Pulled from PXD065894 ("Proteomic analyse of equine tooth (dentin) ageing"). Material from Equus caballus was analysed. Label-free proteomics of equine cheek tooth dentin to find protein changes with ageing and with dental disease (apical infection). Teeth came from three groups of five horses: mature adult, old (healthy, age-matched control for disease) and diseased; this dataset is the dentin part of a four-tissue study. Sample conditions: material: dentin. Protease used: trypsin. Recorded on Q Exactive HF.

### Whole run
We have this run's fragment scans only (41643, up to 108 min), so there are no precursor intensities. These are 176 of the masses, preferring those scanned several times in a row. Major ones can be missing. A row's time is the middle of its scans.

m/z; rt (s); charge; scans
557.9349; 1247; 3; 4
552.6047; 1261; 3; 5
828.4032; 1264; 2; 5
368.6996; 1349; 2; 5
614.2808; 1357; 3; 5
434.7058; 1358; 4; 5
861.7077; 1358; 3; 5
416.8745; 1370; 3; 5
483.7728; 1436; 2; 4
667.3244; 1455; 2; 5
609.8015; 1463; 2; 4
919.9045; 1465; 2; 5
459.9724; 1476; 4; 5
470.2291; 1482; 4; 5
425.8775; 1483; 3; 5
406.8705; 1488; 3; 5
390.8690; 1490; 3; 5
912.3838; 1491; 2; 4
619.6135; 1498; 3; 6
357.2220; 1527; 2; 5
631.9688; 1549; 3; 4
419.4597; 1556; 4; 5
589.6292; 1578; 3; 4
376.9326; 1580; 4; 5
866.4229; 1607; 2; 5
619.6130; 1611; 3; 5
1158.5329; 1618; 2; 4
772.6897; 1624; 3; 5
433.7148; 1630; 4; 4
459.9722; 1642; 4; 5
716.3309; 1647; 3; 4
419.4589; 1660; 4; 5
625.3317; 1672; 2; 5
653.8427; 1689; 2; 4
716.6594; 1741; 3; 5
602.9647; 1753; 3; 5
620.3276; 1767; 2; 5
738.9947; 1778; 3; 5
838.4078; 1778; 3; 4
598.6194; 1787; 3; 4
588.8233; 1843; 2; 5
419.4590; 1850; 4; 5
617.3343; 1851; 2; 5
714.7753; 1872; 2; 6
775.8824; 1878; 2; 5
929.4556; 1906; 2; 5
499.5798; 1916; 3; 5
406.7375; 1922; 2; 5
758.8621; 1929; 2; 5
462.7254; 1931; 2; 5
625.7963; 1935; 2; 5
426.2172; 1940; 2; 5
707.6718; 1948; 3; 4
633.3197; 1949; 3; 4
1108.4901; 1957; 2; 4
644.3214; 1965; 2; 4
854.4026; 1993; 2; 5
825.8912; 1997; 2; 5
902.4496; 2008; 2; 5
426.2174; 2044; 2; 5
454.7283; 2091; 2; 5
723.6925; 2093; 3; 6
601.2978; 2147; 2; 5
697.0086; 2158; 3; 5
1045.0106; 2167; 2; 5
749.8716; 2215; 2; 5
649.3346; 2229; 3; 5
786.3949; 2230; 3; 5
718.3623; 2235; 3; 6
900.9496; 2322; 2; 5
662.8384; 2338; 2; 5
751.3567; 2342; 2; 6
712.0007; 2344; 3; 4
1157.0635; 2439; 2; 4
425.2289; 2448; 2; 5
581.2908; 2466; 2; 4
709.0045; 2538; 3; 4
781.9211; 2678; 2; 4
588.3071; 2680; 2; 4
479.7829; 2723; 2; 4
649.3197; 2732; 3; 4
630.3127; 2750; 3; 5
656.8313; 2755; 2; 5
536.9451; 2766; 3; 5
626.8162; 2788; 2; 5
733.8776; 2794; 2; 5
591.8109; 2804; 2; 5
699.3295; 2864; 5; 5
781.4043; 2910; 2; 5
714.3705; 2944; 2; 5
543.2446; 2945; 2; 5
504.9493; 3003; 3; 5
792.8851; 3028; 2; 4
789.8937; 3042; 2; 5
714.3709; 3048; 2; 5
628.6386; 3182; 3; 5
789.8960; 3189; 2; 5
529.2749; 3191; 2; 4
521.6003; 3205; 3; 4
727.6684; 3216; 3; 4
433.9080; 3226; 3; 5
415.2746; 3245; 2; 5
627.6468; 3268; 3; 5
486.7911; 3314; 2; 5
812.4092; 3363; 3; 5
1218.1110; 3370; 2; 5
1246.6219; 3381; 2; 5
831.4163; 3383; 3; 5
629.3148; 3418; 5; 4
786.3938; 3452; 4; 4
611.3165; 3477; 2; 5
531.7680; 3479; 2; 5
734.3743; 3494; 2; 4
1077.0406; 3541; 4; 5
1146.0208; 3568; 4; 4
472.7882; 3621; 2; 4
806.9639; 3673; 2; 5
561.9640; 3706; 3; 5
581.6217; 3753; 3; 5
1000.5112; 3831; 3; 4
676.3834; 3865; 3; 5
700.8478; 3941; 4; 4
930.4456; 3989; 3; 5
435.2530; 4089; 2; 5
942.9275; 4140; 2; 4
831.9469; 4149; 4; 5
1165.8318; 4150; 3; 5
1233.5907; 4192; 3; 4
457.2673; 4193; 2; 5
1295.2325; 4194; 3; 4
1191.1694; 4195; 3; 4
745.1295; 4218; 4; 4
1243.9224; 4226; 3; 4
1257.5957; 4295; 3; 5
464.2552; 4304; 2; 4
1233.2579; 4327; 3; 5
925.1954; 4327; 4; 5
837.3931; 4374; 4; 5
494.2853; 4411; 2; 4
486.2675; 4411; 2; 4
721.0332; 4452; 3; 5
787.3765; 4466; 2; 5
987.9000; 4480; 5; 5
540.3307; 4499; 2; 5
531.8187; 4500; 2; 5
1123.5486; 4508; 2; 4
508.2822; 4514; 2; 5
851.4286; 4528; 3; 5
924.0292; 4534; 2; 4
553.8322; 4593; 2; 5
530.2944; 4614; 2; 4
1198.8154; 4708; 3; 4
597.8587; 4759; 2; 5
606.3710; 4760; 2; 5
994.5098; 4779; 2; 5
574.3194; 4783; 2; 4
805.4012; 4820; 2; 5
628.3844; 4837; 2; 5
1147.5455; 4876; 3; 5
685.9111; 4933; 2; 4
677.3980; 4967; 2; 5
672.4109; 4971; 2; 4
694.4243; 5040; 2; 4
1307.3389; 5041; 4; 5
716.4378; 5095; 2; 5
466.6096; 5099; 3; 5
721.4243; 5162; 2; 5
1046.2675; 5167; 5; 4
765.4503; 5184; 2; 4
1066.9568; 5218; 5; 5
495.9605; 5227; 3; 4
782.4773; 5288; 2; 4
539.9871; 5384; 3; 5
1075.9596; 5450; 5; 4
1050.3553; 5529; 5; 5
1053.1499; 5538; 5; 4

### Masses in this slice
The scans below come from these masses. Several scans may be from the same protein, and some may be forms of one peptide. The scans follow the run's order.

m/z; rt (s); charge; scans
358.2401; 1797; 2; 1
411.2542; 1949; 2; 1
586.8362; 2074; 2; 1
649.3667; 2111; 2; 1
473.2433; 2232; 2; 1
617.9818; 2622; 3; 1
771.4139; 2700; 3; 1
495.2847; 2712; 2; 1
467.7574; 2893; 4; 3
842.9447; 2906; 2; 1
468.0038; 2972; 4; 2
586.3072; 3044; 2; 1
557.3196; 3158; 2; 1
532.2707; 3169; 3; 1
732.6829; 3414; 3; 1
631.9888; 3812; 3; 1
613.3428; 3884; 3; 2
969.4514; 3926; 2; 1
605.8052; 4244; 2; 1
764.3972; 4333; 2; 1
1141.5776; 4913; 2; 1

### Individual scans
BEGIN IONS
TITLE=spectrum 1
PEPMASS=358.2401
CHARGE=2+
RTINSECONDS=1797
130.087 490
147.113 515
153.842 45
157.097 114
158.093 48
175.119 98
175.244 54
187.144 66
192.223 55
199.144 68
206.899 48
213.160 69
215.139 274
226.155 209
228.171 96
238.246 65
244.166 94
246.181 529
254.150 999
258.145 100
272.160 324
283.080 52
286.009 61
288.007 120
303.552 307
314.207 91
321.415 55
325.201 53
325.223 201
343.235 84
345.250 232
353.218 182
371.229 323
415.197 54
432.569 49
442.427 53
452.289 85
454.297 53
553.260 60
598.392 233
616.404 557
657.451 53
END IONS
Top hit: VGTLVVK
Assignment confidence: 0.99
Next best: none in contention
Protein: Complement C3 (C3, A0A9L0RG95)
What each peak is:
y1+ +K 147.113
y2+ +V 246.181
y3+ +V 345.250
y6+ +GTL 616.404
b2+ +VG 157.097
b3+ +T 258.145
b4+ +L 371.229
y1-NH3+ 130.087
y2-H2O+ 228.171
y6-H2O+ 598.392
b4-H2O+ 353.218
b5-H2O+ 452.289
a4+ 343.235
internal-TL-CO 187.144
internal-VV 199.144
internal-LV 213.160
internal-TL 215.139
internal-GTL-H2O 254.150
internal-GTL 272.160
internal-TLV 314.207

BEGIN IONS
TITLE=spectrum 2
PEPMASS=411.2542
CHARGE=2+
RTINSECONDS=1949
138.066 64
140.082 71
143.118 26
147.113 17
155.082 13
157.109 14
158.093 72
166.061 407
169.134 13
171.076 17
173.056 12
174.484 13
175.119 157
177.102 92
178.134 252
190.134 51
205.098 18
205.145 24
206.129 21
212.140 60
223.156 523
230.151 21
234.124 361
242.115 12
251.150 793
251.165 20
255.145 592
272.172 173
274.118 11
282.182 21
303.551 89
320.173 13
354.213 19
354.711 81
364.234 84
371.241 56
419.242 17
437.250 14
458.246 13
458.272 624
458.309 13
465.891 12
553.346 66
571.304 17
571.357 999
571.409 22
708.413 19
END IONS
Top hit: LHLSVPR
Assignment confidence: 0.99
Next best: none in contention
Protein: Complement C3 (C3, A0A9L0RG95)
What each peak is:
y1+ +R 175.119
y2+ +P 272.172
y3+ +V 371.241
y4+ +S 458.272
y5+ +L 571.357
y6+ +H 708.413
y6++ 354.711
b2+ +LH 251.150
b3+ +L 364.234
y1-H2O+ 157.109
y1-NH3+ 158.093
y2-NH3+ 255.145
y3-NH3+ 354.213
y5-H2O+ 553.346
a2+ 223.156
internal-HLSV 437.250

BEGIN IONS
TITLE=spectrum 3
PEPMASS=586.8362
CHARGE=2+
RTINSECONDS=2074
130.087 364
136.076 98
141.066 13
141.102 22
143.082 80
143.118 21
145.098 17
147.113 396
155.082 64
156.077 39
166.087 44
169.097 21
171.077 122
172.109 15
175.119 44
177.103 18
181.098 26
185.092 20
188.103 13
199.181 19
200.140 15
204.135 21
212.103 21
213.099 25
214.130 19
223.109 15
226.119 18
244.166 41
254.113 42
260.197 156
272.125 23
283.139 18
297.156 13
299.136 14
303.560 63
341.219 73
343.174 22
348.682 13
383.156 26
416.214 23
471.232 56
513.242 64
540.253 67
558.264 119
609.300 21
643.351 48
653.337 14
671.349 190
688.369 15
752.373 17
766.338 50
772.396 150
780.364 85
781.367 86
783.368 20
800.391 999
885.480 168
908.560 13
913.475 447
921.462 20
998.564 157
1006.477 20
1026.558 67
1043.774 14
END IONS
Top hit: [Carbamidomethyl]-RQESLELIK
Assignment confidence: 0.85
Next best: none in contention
Protein: Complement C3 (C3, A0A9L0RG95)
What each peak is:
y1+ +K 147.113
y2+ +I 260.197
b1+ +[Carbamidomethyl]-R 214.130
b3+ +QE 471.232
b4+ +S 558.264
b5+ +L 671.349
b6+ +E 800.391
b7+ +L 913.475
b8+ +I 1026.558
y1-NH3+ 130.087
b4-H2O+ 540.253
b5-H2O+ 653.337
b6-NH3+ 783.368
a5+ 643.351
a6+ 772.396
a7+ 885.480
a8+ 998.564

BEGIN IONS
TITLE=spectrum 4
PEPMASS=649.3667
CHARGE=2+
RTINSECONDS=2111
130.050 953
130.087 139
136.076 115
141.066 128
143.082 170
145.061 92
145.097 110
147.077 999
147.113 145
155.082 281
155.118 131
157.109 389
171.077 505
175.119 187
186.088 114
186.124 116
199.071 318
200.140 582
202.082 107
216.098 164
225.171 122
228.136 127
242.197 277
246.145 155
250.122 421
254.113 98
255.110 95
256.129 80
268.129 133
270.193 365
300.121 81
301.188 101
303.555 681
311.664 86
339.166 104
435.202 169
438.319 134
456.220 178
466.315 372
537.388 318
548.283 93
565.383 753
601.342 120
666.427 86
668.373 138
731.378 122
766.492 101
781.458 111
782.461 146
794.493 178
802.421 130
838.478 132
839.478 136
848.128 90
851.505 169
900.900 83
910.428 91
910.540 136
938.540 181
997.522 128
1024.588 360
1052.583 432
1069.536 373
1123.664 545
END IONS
Top hit: RIPVVTQGSNVQ
Assignment confidence: 0.99
Next best: none in contention
Protein: Complement C3 (C3, A0A9L0RG95)
What each peak is:
y1+ +Q 147.077
y2+ +V 246.145
b2+ +RI 270.193
b4+ +PV 466.315
b5+ +V 565.383
b6+ +T 666.427
b7+ +Q 794.493
b8+ +G 851.505
b9+ +S 938.540
b10+ +N 1052.583
y1-NH3+ 130.050
y2-H2O+ 228.136
a2+ 242.197
a4+ 438.319
a5+ 537.388
a7+ 766.492
a10+ 1024.588

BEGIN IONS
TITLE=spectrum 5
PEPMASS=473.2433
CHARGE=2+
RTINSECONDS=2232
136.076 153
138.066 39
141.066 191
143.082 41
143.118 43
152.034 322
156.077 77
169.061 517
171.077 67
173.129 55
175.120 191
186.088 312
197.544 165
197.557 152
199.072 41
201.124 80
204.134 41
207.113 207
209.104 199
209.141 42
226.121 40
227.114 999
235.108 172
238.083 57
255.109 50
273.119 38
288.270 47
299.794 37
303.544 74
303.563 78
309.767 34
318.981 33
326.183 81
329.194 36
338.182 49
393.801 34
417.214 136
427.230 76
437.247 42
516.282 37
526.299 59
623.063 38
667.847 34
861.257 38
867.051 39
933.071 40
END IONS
Top hit: GQSFVTVHA
Assignment confidence: 0.99
Next best: none in contention
Protein: Complement C3 (C3, A0A9L0RG95)
What each peak is:
y2+ +HA 227.114
y3+ +V 326.183
y4+ +T 427.230
y5+ +V 526.299
b2+ +GQ 186.088
b3+ +S 273.119
y2-H2O+ 209.104
b2-NH3+ 169.061
b3-H2O+ 255.109
internal-TVH 338.182

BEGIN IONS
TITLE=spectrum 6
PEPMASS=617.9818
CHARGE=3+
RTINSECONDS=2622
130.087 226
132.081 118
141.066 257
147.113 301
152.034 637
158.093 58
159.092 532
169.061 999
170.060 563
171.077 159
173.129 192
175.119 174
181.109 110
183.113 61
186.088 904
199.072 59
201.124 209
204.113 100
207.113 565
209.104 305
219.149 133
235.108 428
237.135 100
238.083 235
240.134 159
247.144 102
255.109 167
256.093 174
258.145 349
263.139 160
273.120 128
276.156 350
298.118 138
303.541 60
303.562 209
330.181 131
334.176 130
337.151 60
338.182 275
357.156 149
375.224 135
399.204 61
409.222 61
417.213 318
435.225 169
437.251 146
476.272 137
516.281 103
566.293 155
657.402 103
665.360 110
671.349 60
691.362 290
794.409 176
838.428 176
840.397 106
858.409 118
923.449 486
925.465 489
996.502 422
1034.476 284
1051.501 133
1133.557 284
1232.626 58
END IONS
Compared with scan 5, the neutral mass is about 906.45 Da heavier. Recurring here: scan 5's b2+ and b3+. Moved by the same mass: that scan's y2+ to 1133.557 (y11+ here), y3+ to 1232.626 (y12+ here).
Top hit: GQSFVTVHASFGGTTVEK
Assignment confidence: 0.99
Next best: none in contention
Protein: Complement C3 (C3, A0A9L0RG95)
What each peak is:
y1+ +K 147.113
y2+ +E 276.156
y3+ +V 375.224
y4+ +T 476.272
y7+ +GGT 691.362
y8+ +F 838.428
y9+ +S 925.465
y10+ +A 996.502
y11+ +H 1133.557
y12+ +V 1232.626
b2+ +GQ 186.088
b3+ +S 273.120
y1-NH3+ 130.087
y2-H2O+ 258.145
b2-NH3+ 169.061
b3-H2O+ 255.109
b3-NH3+ 256.093
a2+ 158.093
internal-SFV 334.176
internal-TVH 338.182
internal-TVHA 409.222
internal-SFVT 435.225
internal-VTVH 437.251

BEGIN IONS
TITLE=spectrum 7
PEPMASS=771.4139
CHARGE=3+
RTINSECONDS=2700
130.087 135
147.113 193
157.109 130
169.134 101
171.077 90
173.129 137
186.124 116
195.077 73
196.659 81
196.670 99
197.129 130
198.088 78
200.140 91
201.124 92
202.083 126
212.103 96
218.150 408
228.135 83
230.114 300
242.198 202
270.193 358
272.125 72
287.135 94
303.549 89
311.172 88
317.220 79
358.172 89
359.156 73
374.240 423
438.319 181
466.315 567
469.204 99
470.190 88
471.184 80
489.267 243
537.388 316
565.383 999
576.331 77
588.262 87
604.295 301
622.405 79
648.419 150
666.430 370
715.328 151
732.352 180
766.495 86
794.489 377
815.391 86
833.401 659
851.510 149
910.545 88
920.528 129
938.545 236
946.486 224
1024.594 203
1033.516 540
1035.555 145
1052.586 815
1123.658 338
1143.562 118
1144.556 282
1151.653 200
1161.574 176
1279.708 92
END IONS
Compared with scan 4, this peptide measures about 1014.50 Da heavier. The peaks in common include scan 4's b2+, b4+, b5+, b6+, b7+, b8+, b9+ and b10+. Moved by the same mass: scan 4's y1+ to 1161.574 (y11+ here).
Top hit: RIPVVTQGSNVQSLTQDDGVAK
Assignment confidence: 0.99
Next best: none in contention
Protein: Complement C3 (C3, A0A9L0RG95)
What each peak is:
y1+ +K 147.113
y2+ +A 218.150
y3+ +V 317.220
y4+ +G 374.240
y5+ +D 489.267
y6+ +D 604.295
y7+ +Q 732.352
y8+ +T 833.401
y9+ +L 946.486
y10+ +S 1033.516
y11+ +Q 1161.574
b2+ +RI 270.193
b4+ +PV 466.315
b5+ +V 565.383
b6+ +T 666.430
b7+ +Q 794.489
b8+ +G 851.510
b9+ +S 938.545
b10+ +N 1052.586
b11+ +V 1151.653
b11++ 576.331
b12+ +Q 1279.708
y1-NH3+ 130.087
y2-H2O+ 200.140
y2-NH3+ 201.124
y7-NH3+ 715.328
y8-H2O+ 815.391
y11-H2O+ 1143.562
y11-NH3+ 1144.556
b6-H2O+ 648.419
b9-H2O+ 920.528
b10-NH3+ 1035.555
a2+ 242.198
a4+ 438.319
a5+ 537.388
a7+ 766.495
a9+ 910.545
a10+ 1024.594
a11+ 1123.658
internal-PV-CO 169.134
internal-PV 197.129
internal-SN 202.083
internal-TQ-H2O 212.103
internal-VQ 228.135
internal-TQ 230.114
internal-DGV 272.125
internal-TQG 287.135
internal-GSNV 358.172

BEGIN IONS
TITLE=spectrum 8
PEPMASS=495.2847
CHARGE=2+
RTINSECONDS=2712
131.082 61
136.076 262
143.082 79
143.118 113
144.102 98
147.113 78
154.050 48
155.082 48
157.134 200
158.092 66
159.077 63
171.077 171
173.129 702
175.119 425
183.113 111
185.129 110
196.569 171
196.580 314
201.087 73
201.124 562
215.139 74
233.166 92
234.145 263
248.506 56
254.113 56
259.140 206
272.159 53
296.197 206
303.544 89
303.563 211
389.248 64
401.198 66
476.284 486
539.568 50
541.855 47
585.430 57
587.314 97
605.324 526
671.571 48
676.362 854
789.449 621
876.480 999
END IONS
Top hit: ISLAQ[Deamidated]SLTR
Assignment confidence: 0.99
Next best: none in contention
Protein: Complement C3 (C3, A0A9L0RG95)
What each peak is:
y1+ +R 175.119
y3+ +LT 389.248
y4+ +S 476.284
y5+ +Q[Deamidated] 605.324
y6+ +A 676.362
y7+ +L 789.449
y8+ +S 876.480
b2+ +IS 201.124
y1-NH3+ 158.092
y2-NH3+ 259.140
y5-H2O+ 587.314
b2-H2O+ 183.113
b3-H2O+ 296.197
a2+ 173.129
internal-LA-CO 157.134
internal-LA 185.129
internal-AQ[Deamidated] 201.087
internal-LT 215.139
internal-SLA 272.159

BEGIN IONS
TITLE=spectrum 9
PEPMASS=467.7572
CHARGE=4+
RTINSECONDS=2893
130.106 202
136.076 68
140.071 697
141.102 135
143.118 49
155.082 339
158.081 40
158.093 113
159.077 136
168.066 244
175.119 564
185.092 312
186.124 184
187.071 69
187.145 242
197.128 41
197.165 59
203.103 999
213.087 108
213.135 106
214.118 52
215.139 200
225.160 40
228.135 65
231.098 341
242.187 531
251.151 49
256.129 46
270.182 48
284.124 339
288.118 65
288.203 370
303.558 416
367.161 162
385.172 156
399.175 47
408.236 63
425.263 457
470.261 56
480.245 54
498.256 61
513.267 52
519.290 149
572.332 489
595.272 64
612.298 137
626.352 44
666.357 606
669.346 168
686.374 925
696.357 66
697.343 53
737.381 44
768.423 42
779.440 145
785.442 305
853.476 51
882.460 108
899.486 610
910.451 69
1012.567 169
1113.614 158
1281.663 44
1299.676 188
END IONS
Top hit: TELKPGETLNVNFHLR
Assignment confidence: 0.99
Next best: none in contention
Protein: Complement C3 (C3, A0A9L0RG95)
What each peak is:
y1+ +R 175.119
y2+ +L 288.203
y3+ +H 425.263
y3++ 213.135
y4+ +F 572.332
y5+ +N 686.374
y6+ +V 785.442
y7+ +N 899.486
y8+ +L 1012.567
y9+ +T 1113.614
y11+ +GE 1299.676
b2+ +TE 231.098
b6+ 626.352
y1-NH3+ 158.093
y3-NH3+ 408.236
y5-NH3+ 669.346
y6-NH3+ 768.423
y7-NH3+ 882.460
y11-H2O+ 1281.663
b2-H2O+ 213.087
b7-H2O+ 737.381
a2+ 203.103
internal-PG 155.082
internal-GE-CO 159.077
internal-NV-CO 186.124
internal-GE 187.071
internal-TL-CO 187.145
internal-TL-H2O 197.128
internal-NV 214.118
internal-TL 215.139
internal-LN 228.135
internal-LK 242.187
internal-HL 251.151
internal-PGE 284.124
internal-GET 288.118
internal-PGET 385.172
internal-NFH 399.175
internal-PGETL 498.256
internal-PGETLN 612.298

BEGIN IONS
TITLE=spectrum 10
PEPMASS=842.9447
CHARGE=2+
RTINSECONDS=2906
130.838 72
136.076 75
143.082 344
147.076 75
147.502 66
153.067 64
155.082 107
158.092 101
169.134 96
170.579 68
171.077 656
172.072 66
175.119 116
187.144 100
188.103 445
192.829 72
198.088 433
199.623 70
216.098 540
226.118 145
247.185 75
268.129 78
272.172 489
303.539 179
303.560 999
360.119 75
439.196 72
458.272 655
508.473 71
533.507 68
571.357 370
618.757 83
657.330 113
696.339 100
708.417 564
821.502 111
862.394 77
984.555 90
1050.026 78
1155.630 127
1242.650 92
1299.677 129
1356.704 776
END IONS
Compared with scan 2, this peptide measures about 863.38 Da heavier. Recurring here: scan 2's y1+, y2+, y4+, y5+ and y6+.
Top hit: NTLGGSGNYLHLSVPR
Assignment confidence: 0.99
Next best: none in contention
Protein: Complement C3 (C3, A0A9L0RG95)
What each peak is:
y1+ +R 175.119
y2+ +P 272.172
y4+ +SV 458.272
y5+ +L 571.357
y6+ +H 708.417
y7+ +L 821.502
y8+ +Y 984.555
y10+ +GN 1155.630
y11+ +S 1242.650
y12+ +G 1299.677
y13+ +G 1356.704
b2+ +NT 216.098
y1-NH3+ 158.092
b2-H2O+ 198.088
a2+ 188.103
internal-GN 172.072
immonium Y 136.076

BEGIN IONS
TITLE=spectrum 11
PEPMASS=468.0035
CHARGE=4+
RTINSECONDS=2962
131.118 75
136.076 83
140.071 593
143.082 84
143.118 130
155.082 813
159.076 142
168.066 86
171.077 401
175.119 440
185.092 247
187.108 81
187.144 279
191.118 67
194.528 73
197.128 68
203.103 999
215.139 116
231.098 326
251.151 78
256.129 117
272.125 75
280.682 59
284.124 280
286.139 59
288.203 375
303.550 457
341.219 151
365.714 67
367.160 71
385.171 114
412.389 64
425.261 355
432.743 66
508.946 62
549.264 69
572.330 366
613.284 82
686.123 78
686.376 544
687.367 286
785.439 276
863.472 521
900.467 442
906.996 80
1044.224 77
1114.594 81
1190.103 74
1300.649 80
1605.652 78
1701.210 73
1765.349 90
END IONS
Against scan 9, the neutral mass is about 0.99 Da heavier. The peaks in common include that scan's b2+, y1+, y2+, y3+, y4+, y5+ and y6+. Shifted by that mass: that scan's y7+ to 900.467, y9+ to 1114.594, y11+ to 1300.649.
Top hit: TELKPGETLN[Deamidated]VNFHLR
Assignment confidence: 0.98
Next best: none in contention
Protein: Complement C3 (C3, A0A9L0RG95)
What each peak is:
y1+ +R 175.119
y2+ +L 288.203
y3+ +H 425.261
y4+ +F 572.330
y5+ +N 686.376
y6+ +V 785.439
y7+ +N[Deamidated] 900.467
y9+ +TL 1114.594
y11+ +GE 1300.649
b2+ +TE 231.098
a2+ 203.103
internal-PGE 284.124
internal-PGET 385.171
internal-PGETLN[Deamidated] 613.284

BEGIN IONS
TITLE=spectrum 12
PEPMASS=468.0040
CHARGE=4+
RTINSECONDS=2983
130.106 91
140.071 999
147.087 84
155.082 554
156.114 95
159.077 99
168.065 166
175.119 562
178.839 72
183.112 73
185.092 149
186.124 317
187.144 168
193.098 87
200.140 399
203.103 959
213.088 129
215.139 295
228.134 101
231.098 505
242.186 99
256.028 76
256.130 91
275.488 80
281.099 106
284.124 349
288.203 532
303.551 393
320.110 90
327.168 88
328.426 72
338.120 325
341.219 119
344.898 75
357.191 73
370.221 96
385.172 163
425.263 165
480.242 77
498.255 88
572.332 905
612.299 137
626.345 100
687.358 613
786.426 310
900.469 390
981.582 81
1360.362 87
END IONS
The same precursor as scan 11 and at about the same time. A modification may sit on another residue here, which would move the fragments between the two sites. The peaks in common include scan 11's b2+, y1+, y2+, y3+, y4+ and y7+.
Top hit: TELKPGETLNVN[Deamidated]FHLR
Assignment confidence: 0.99
Next best: none in contention
Protein: Complement C3 (C3, A0A9L0RG95)
What each peak is:
y1+ +R 175.119
y2+ +L 288.203
y3+ +H 425.263
y4+ +F 572.332
y5+ +N[Deamidated] 687.358
y6+ +V 786.426
y7+ +N 900.469
b2+ +TE 231.098
b6+ 626.345
b2-H2O+ 213.088
a2+ 203.103
internal-PG 155.082
internal-TL-CO 187.144
internal-LN-CO 200.140
internal-TL 215.139
internal-LN 228.134
internal-LK 242.186
internal-PGE 284.124
internal-PGET 385.172
internal-PGETL 498.255
internal-PGETLN 612.299

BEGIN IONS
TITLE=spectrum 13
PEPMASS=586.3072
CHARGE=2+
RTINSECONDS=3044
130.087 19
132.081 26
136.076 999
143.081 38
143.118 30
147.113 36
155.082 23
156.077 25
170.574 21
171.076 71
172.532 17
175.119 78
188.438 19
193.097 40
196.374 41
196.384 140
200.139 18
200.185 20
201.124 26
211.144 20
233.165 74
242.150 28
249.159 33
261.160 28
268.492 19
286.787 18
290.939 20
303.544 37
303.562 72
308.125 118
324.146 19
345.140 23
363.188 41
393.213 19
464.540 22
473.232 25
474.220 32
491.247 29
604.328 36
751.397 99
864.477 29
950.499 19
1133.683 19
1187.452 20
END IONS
Top hit: SGYLFIQTDK
Assignment confidence: 0.99
Next best: none in contention
Protein: Complement C3 (C3, A0A9L0RG95)
What each peak is:
y1+ +K 147.113
y3+ +TD 363.188
y4+ +Q 491.247
y5+ +I 604.328
y6+ +F 751.397
y7+ +L 864.477
b3+ +SGY 308.125
y1-NH3+ 130.087
y4-H2O+ 473.232
y4-NH3+ 474.220
internal-LF-CO 233.165
internal-IQ 242.150
internal-LF 261.160
internal-QTD 345.140
immonium Y 136.076

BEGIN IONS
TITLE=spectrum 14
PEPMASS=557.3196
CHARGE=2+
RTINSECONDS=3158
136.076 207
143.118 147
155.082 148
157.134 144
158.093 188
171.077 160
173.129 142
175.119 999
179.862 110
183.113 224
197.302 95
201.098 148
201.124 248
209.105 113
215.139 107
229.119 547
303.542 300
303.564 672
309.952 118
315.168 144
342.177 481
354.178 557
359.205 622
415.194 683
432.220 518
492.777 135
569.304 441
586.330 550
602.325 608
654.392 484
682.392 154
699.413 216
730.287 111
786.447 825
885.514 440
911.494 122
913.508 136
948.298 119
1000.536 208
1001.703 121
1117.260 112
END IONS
Top hit: LDVSINLPSR
Assignment confidence: 0.99
Next best: none in contention
Protein: Complement C3 (C3, A0A9L0RG95)
What each peak is:
y1+ +R 175.119
y3+ +PS 359.205
y5+ +NL 586.330
y6+ +I 699.413
y7+ +S 786.447
y8+ +V 885.514
y9+ +D 1000.536
b2+ +LD 229.119
y1-NH3+ 158.093
y3-NH3+ 342.177
y5-NH3+ 569.304
y6-NH3+ 682.392
a2+ 201.124
internal-SIN 315.168

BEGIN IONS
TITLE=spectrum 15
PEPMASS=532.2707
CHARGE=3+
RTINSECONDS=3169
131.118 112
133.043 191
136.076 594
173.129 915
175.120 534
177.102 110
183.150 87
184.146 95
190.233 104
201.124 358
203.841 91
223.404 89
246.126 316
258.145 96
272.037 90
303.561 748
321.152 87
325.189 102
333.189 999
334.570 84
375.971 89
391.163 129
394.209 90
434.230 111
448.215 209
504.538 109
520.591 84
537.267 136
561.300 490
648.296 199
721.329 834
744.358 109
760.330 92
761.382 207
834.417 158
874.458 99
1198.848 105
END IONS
Top hit: KEDFQLLC[Carbamidomethyl]LDGTR
Assignment confidence: 0.99
Next best: none in contention
Protein: Transferrin (TF, F6PKE1)
What each peak is:
y1+ +R 175.120
y3+ +GT 333.189
y4+ +D 448.215
y5+ +L 561.300
y6+ +C[Carbamidomethyl] 721.329
y7+ +L 834.417
b2+ +KE 258.145
b5+ +DFQ 648.296
b6+ +L 761.382
b7+ +L 874.458
b6-NH3+ 744.358
internal-DFQ 391.163
immonium C(cam) 133.043

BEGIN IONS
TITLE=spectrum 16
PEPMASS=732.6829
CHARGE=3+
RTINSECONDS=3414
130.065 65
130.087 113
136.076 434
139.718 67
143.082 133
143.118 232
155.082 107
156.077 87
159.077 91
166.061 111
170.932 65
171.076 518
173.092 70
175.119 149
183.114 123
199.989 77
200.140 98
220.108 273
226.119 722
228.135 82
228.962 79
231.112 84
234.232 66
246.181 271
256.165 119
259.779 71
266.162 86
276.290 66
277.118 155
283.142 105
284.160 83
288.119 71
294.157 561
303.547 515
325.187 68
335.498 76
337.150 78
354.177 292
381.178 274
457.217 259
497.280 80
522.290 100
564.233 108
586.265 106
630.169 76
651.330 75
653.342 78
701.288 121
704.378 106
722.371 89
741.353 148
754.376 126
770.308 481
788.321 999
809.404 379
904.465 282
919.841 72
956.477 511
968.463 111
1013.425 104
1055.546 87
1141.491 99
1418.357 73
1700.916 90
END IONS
Top hit: [Carbamidomethyl]-VHYEDSPQQVFSAEFEVK
Assignment confidence: 0.55
Next best: VH[Carbamidomethyl]YEDSPQQVFSAEFEVK (confidence 0.15)
Protein: Complement C3 (C3, A0A9L0RG95), if the peptide is right
What each peak is for the leading candidate:
y2+ +VK 246.181
y4+ +FE 522.290
y5+ +E 651.330
y6+ +A 722.371
y7+ +S 809.404
y8+ +F 956.477
y9+ +V 1055.546
b2+ +[Carbamidomethyl]-VH 294.157
b3+ +Y 457.217
b4+ +E 586.265
b5+ +D 701.288
b6+ +S 788.321
b8+ +PQ 1013.425
b9+ +Q 1141.491
y1-NH3+ 130.087
b3-H2O++ 220.108
b6-H2O+ 770.308
a2+ 266.162
internal-SA 159.077
internal-QV-CO 200.140
internal-PQ 226.119
internal-QV 228.135
internal-EF 277.118
internal-SAE 288.119
internal-PQQ 354.177
immonium Y 136.076

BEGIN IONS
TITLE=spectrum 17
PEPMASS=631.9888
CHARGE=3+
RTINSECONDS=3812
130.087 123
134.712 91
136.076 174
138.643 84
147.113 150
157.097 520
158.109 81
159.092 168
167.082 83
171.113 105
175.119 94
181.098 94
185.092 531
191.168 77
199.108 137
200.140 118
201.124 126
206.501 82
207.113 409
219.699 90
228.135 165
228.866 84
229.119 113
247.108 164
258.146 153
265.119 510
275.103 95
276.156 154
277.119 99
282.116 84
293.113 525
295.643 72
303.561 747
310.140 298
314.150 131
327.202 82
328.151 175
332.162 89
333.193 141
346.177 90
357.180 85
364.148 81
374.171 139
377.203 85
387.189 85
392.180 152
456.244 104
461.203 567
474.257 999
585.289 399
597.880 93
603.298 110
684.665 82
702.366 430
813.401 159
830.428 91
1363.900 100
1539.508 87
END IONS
Top hit: EYVLPSFEVQVEPTEK
Assignment confidence: 0.99
Next best: none in contention
Protein: Complement C3 (C3, A0A9L0RG95)
What each peak is:
y1+ +K 147.113
y2+ +E 276.156
y3+ +T 377.203
y4+ +P 474.257
y5+ +E 603.298
y6+ +V 702.366
y7+ +Q 830.428
b2+ +EY 293.113
b3+ +V 392.180
y1-NH3+ 130.087
y2-H2O+ 258.146
y4-H2O+ 456.244
y4-NH3++ 229.119
y5-H2O+ 585.289
y7-NH3+ 813.401
b2-H2O+ 275.103
b3-H2O+ 374.171
a2+ 265.119
internal-PS-CO 157.097
internal-PS-H2O 167.082
internal-PT-CO 171.113
internal-PT-H2O 181.098
internal-PS 185.092
internal-PT 199.108
internal-VQ-CO 200.140
internal-VQ 228.135
internal-FE 277.119
internal-EPT-H2O 310.140
internal-PSF-H2O 314.150
internal-VQV 327.202
internal-EPT 328.151
internal-PSF 332.162
internal-SFE 364.148
internal-PSFE 461.203
immonium Y 136.076

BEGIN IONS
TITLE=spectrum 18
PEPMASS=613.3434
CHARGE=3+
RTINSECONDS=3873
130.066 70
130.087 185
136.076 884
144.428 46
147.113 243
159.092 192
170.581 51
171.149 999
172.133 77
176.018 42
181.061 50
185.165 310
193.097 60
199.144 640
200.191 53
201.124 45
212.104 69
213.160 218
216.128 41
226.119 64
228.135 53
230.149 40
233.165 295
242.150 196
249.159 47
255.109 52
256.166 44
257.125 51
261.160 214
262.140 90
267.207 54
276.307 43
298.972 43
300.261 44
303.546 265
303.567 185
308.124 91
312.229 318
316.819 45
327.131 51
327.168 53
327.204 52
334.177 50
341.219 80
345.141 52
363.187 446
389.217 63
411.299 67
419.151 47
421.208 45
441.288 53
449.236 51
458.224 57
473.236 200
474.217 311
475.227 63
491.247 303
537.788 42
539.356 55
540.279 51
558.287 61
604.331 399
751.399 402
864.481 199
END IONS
Compared with scan 13, the neutral mass is about 666.41 Da heavier. Shared peaks include that scan's y1+, y3+, y4+, y5+, y6+ and y7+.
Top hit: VVLVGAQSGYLFIQTDK
Assignment confidence: 0.99
Next best: none in contention
Protein: Complement C3 (C3, A0A9L0RG95)
What each peak is:
y1+ +K 147.113
y2+ +D 262.140
y3+ +T 363.187
y4+ +Q 491.247
y5+ +I 604.331
y6+ +F 751.399
y7+ +L 864.481
b2+ +VV 199.144
b3+ +L 312.229
b4+ +V 411.299
b6+ +GA 539.356
y1-NH3+ 130.087
y4-H2O+ 473.236
y4-NH3+ 474.217
a2+ 171.149
internal-VL-CO 185.165
internal-VL 213.160
internal-VGA 228.135
internal-LF-CO 233.165
internal-IQ 242.150
internal-GAQ 257.125
internal-LF 261.160
internal-SGY 308.124
internal-QTD-H2O 327.131
internal-GYL 334.177
internal-LVGA 341.219
internal-QTD 345.141
internal-FIQ 389.217
internal-SGYL 421.208
internal-IQTD 458.224
immonium Y 136.076

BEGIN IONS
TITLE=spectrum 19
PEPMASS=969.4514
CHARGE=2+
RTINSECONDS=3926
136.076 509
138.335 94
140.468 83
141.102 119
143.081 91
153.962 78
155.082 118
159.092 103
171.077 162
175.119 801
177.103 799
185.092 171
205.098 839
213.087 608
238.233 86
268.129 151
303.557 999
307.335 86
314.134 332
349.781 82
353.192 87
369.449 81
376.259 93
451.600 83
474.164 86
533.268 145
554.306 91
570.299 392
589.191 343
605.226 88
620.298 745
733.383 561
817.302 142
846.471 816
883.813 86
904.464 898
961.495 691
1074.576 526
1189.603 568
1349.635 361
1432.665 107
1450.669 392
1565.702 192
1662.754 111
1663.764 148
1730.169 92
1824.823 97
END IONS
Top hit: GFAPDTC[Carbamidomethyl]DLDLLSSGVDR
Assignment confidence: 0.99
Next best: none in contention
Protein: Complement C3 (C3, A0A9L0RG95)
What each peak is:
y1+ +R 175.119
y5+ 533.268
y6+ +S 620.298
y7+ +L 733.383
y8+ +L 846.471
y9+ +D 961.495
y10+ +L 1074.576
y11+ +D 1189.603
y12+ +C[Carbamidomethyl] 1349.635
y13+ +T 1450.669
y14+ +D 1565.702
y15+ +P 1662.754
b2+ +GF 205.098
y13-H2O+ 1432.665
a2+ 177.103
internal-PD-CO 185.092
internal-PD 213.087
internal-PDT 314.134
internal-PDTC[Carbamidomethyl] 474.164
internal-PDTC[Carbamidomethyl]D 589.191
y15+ isotope 1663.764

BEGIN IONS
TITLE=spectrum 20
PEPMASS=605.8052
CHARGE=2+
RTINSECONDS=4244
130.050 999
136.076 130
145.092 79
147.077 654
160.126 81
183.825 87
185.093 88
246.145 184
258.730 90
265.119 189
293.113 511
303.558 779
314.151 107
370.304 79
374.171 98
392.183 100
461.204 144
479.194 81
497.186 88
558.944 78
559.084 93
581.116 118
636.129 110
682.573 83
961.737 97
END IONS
Against scan 17, the neutral mass is about 683.35 Da lighter. Recurring here: that scan's b2+ and b3+. Moved by the same mass: scan 17's y7+ to 147.077 (y1+ here).
Top hit: EYVLPSFEVQ
Assignment confidence: 0.65
Next best: none in contention
Protein: Complement C3 (C3, A0A9L0RG95), if the peptide is right
What each peak is:
y1+ +Q 147.077
y2+ +V 246.145
b2+ +EY 293.113
b3+ +V 392.183
y1-NH3+ 130.050
b3-H2O+ 374.171
a2+ 265.119
internal-PS 185.093
internal-PSFE 461.204
immonium Y 136.076

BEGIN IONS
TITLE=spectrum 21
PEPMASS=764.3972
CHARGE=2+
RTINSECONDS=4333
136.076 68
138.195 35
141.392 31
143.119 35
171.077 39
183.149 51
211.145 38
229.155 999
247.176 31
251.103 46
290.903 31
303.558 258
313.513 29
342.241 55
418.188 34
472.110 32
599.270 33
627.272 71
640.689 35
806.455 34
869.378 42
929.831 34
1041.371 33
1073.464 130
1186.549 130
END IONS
Top hit: DSLSSHNQFGILPL
Assignment confidence: 0.90
Next best: none in contention
Protein: Complement C3 (C3, A0A9L0RG95)
What each peak is:
y2+ +PL 229.155
y3+ +L 342.241
b6+ 627.272
b8+ +NQ 869.378
b10+ +FG 1073.464
b11+ +I 1186.549
y2-H2O+ 211.145

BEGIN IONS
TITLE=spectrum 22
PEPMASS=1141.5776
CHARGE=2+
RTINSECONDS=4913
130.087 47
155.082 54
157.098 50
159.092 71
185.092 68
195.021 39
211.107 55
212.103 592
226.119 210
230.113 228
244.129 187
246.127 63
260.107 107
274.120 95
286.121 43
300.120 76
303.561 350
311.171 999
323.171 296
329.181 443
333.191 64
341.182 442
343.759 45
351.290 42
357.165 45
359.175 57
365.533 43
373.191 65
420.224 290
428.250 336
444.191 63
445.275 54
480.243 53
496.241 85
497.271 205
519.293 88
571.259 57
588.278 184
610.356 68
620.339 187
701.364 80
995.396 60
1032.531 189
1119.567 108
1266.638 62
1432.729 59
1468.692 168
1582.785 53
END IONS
Top hit: [Carbamidomethyl]-ATVVC[Carbamidomethyl]LISDFSPSDLTVSWK
Assignment confidence: 0.75
Next best: none in contention
Protein: Immmunoglobulin lambda light chain variable region (IGL, A0A0A1E6M0), if the peptide is right
What each peak is:
y2+ +WK 333.191
y3+ +S 420.224
y4+ +V 519.293
y5+ +T 620.339
y9+ 1032.531
y10+ +S 1119.567
y11+ +F 1266.638
y13+ +SD 1468.692
b2+ +[Carbamidomethyl]-AT 230.113
b3+ +V 329.181
b4+ +V 428.250
b5+ +C[Carbamidomethyl] 588.278
b6+ +L 701.364
y1-NH3+ 130.087
b2-H2O+ 212.103
b3-H2O+ 311.171
internal-SP-CO 157.098
internal-SP 185.092
internal-C[Carbamidomethyl]L-CO 246.127
internal-VC[Carbamidomethyl] 260.107
internal-C[Carbamidomethyl]L 274.120
internal-PSD 300.120
internal-VVC[Carbamidomethyl] 359.175
internal-VC[Carbamidomethyl]L 373.191
immonium W 159.092

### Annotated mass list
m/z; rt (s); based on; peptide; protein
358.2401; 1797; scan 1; VGTLVVK; Complement C3 (A0A9L0RG95)
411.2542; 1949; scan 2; LHLSVPR; Complement C3 (A0A9L0RG95)
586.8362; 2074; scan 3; [Carbamidomethyl]-RQESLELIK; Complement C3 (A0A9L0RG95)
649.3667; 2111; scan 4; RIPVVTQGSNVQ; Complement C3 (A0A9L0RG95)
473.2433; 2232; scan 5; GQSFVTVHA; Complement C3 (A0A9L0RG95)
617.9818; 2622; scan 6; GQSFVTVHASFGGTTVEK; Complement C3 (A0A9L0RG95)
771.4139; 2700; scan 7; RIPVVTQGSNVQSLTQDDGVAK; Complement C3 (A0A9L0RG95)
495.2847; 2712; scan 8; ISLAQ[Deamidated]SLTR; Complement C3 (A0A9L0RG95)
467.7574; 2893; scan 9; TELKPGETLNVNFHLR; Complement C3 (A0A9L0RG95)
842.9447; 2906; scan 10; NTLGGSGNYLHLSVPR; Complement C3 (A0A9L0RG95)
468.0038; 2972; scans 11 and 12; TELKPGETLNVN[Deamidated]FHLR; Complement C3 (A0A9L0RG95)
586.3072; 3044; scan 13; SGYLFIQTDK; Complement C3 (A0A9L0RG95)
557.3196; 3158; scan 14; LDVSINLPSR; Complement C3 (A0A9L0RG95)
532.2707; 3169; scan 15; KEDFQLLC[Carbamidomethyl]LDGTR; Transferrin (F6PKE1)
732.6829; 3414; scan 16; [Carbamidomethyl]-VHYEDSPQQVFSAEFEVK (uncertain); Complement C3 (A0A9L0RG95), if the peptide is right
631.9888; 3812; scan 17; EYVLPSFEVQVEPTEK; Complement C3 (A0A9L0RG95)
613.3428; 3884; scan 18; VVLVGAQSGYLFIQTDK; Complement C3 (A0A9L0RG95)
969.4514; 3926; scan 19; GFAPDTC[Carbamidomethyl]DLDLLSSGVDR; Complement C3 (A0A9L0RG95)
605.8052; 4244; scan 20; EYVLPSFEVQ (uncertain); Complement C3 (A0A9L0RG95), if the peptide is right
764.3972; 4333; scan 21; DSLSSHNQFGILPL; Complement C3 (A0A9L0RG95)
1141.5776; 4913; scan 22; [Carbamidomethyl]-ATVVC[Carbamidomethyl]LISDFSPSDLTVSWK (uncertain); IGL, if the peptide is right

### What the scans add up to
- Scans 1, 2, 3, 4, 5, 6, 7, 8, 9, 10, 11, 12, 13, 14, 17, 18, 19 and 21: 16 peptides of Complement C3 (C3, A0A9L0RG95). These scans cover residues 175-209, 251-264, 299-314, 355-363, 459-480, 519-550, 632-638, 1115-1123, 1367-1376 and 1483-1500 of its 1736 residues. Scans 16 and 20 may belong here too.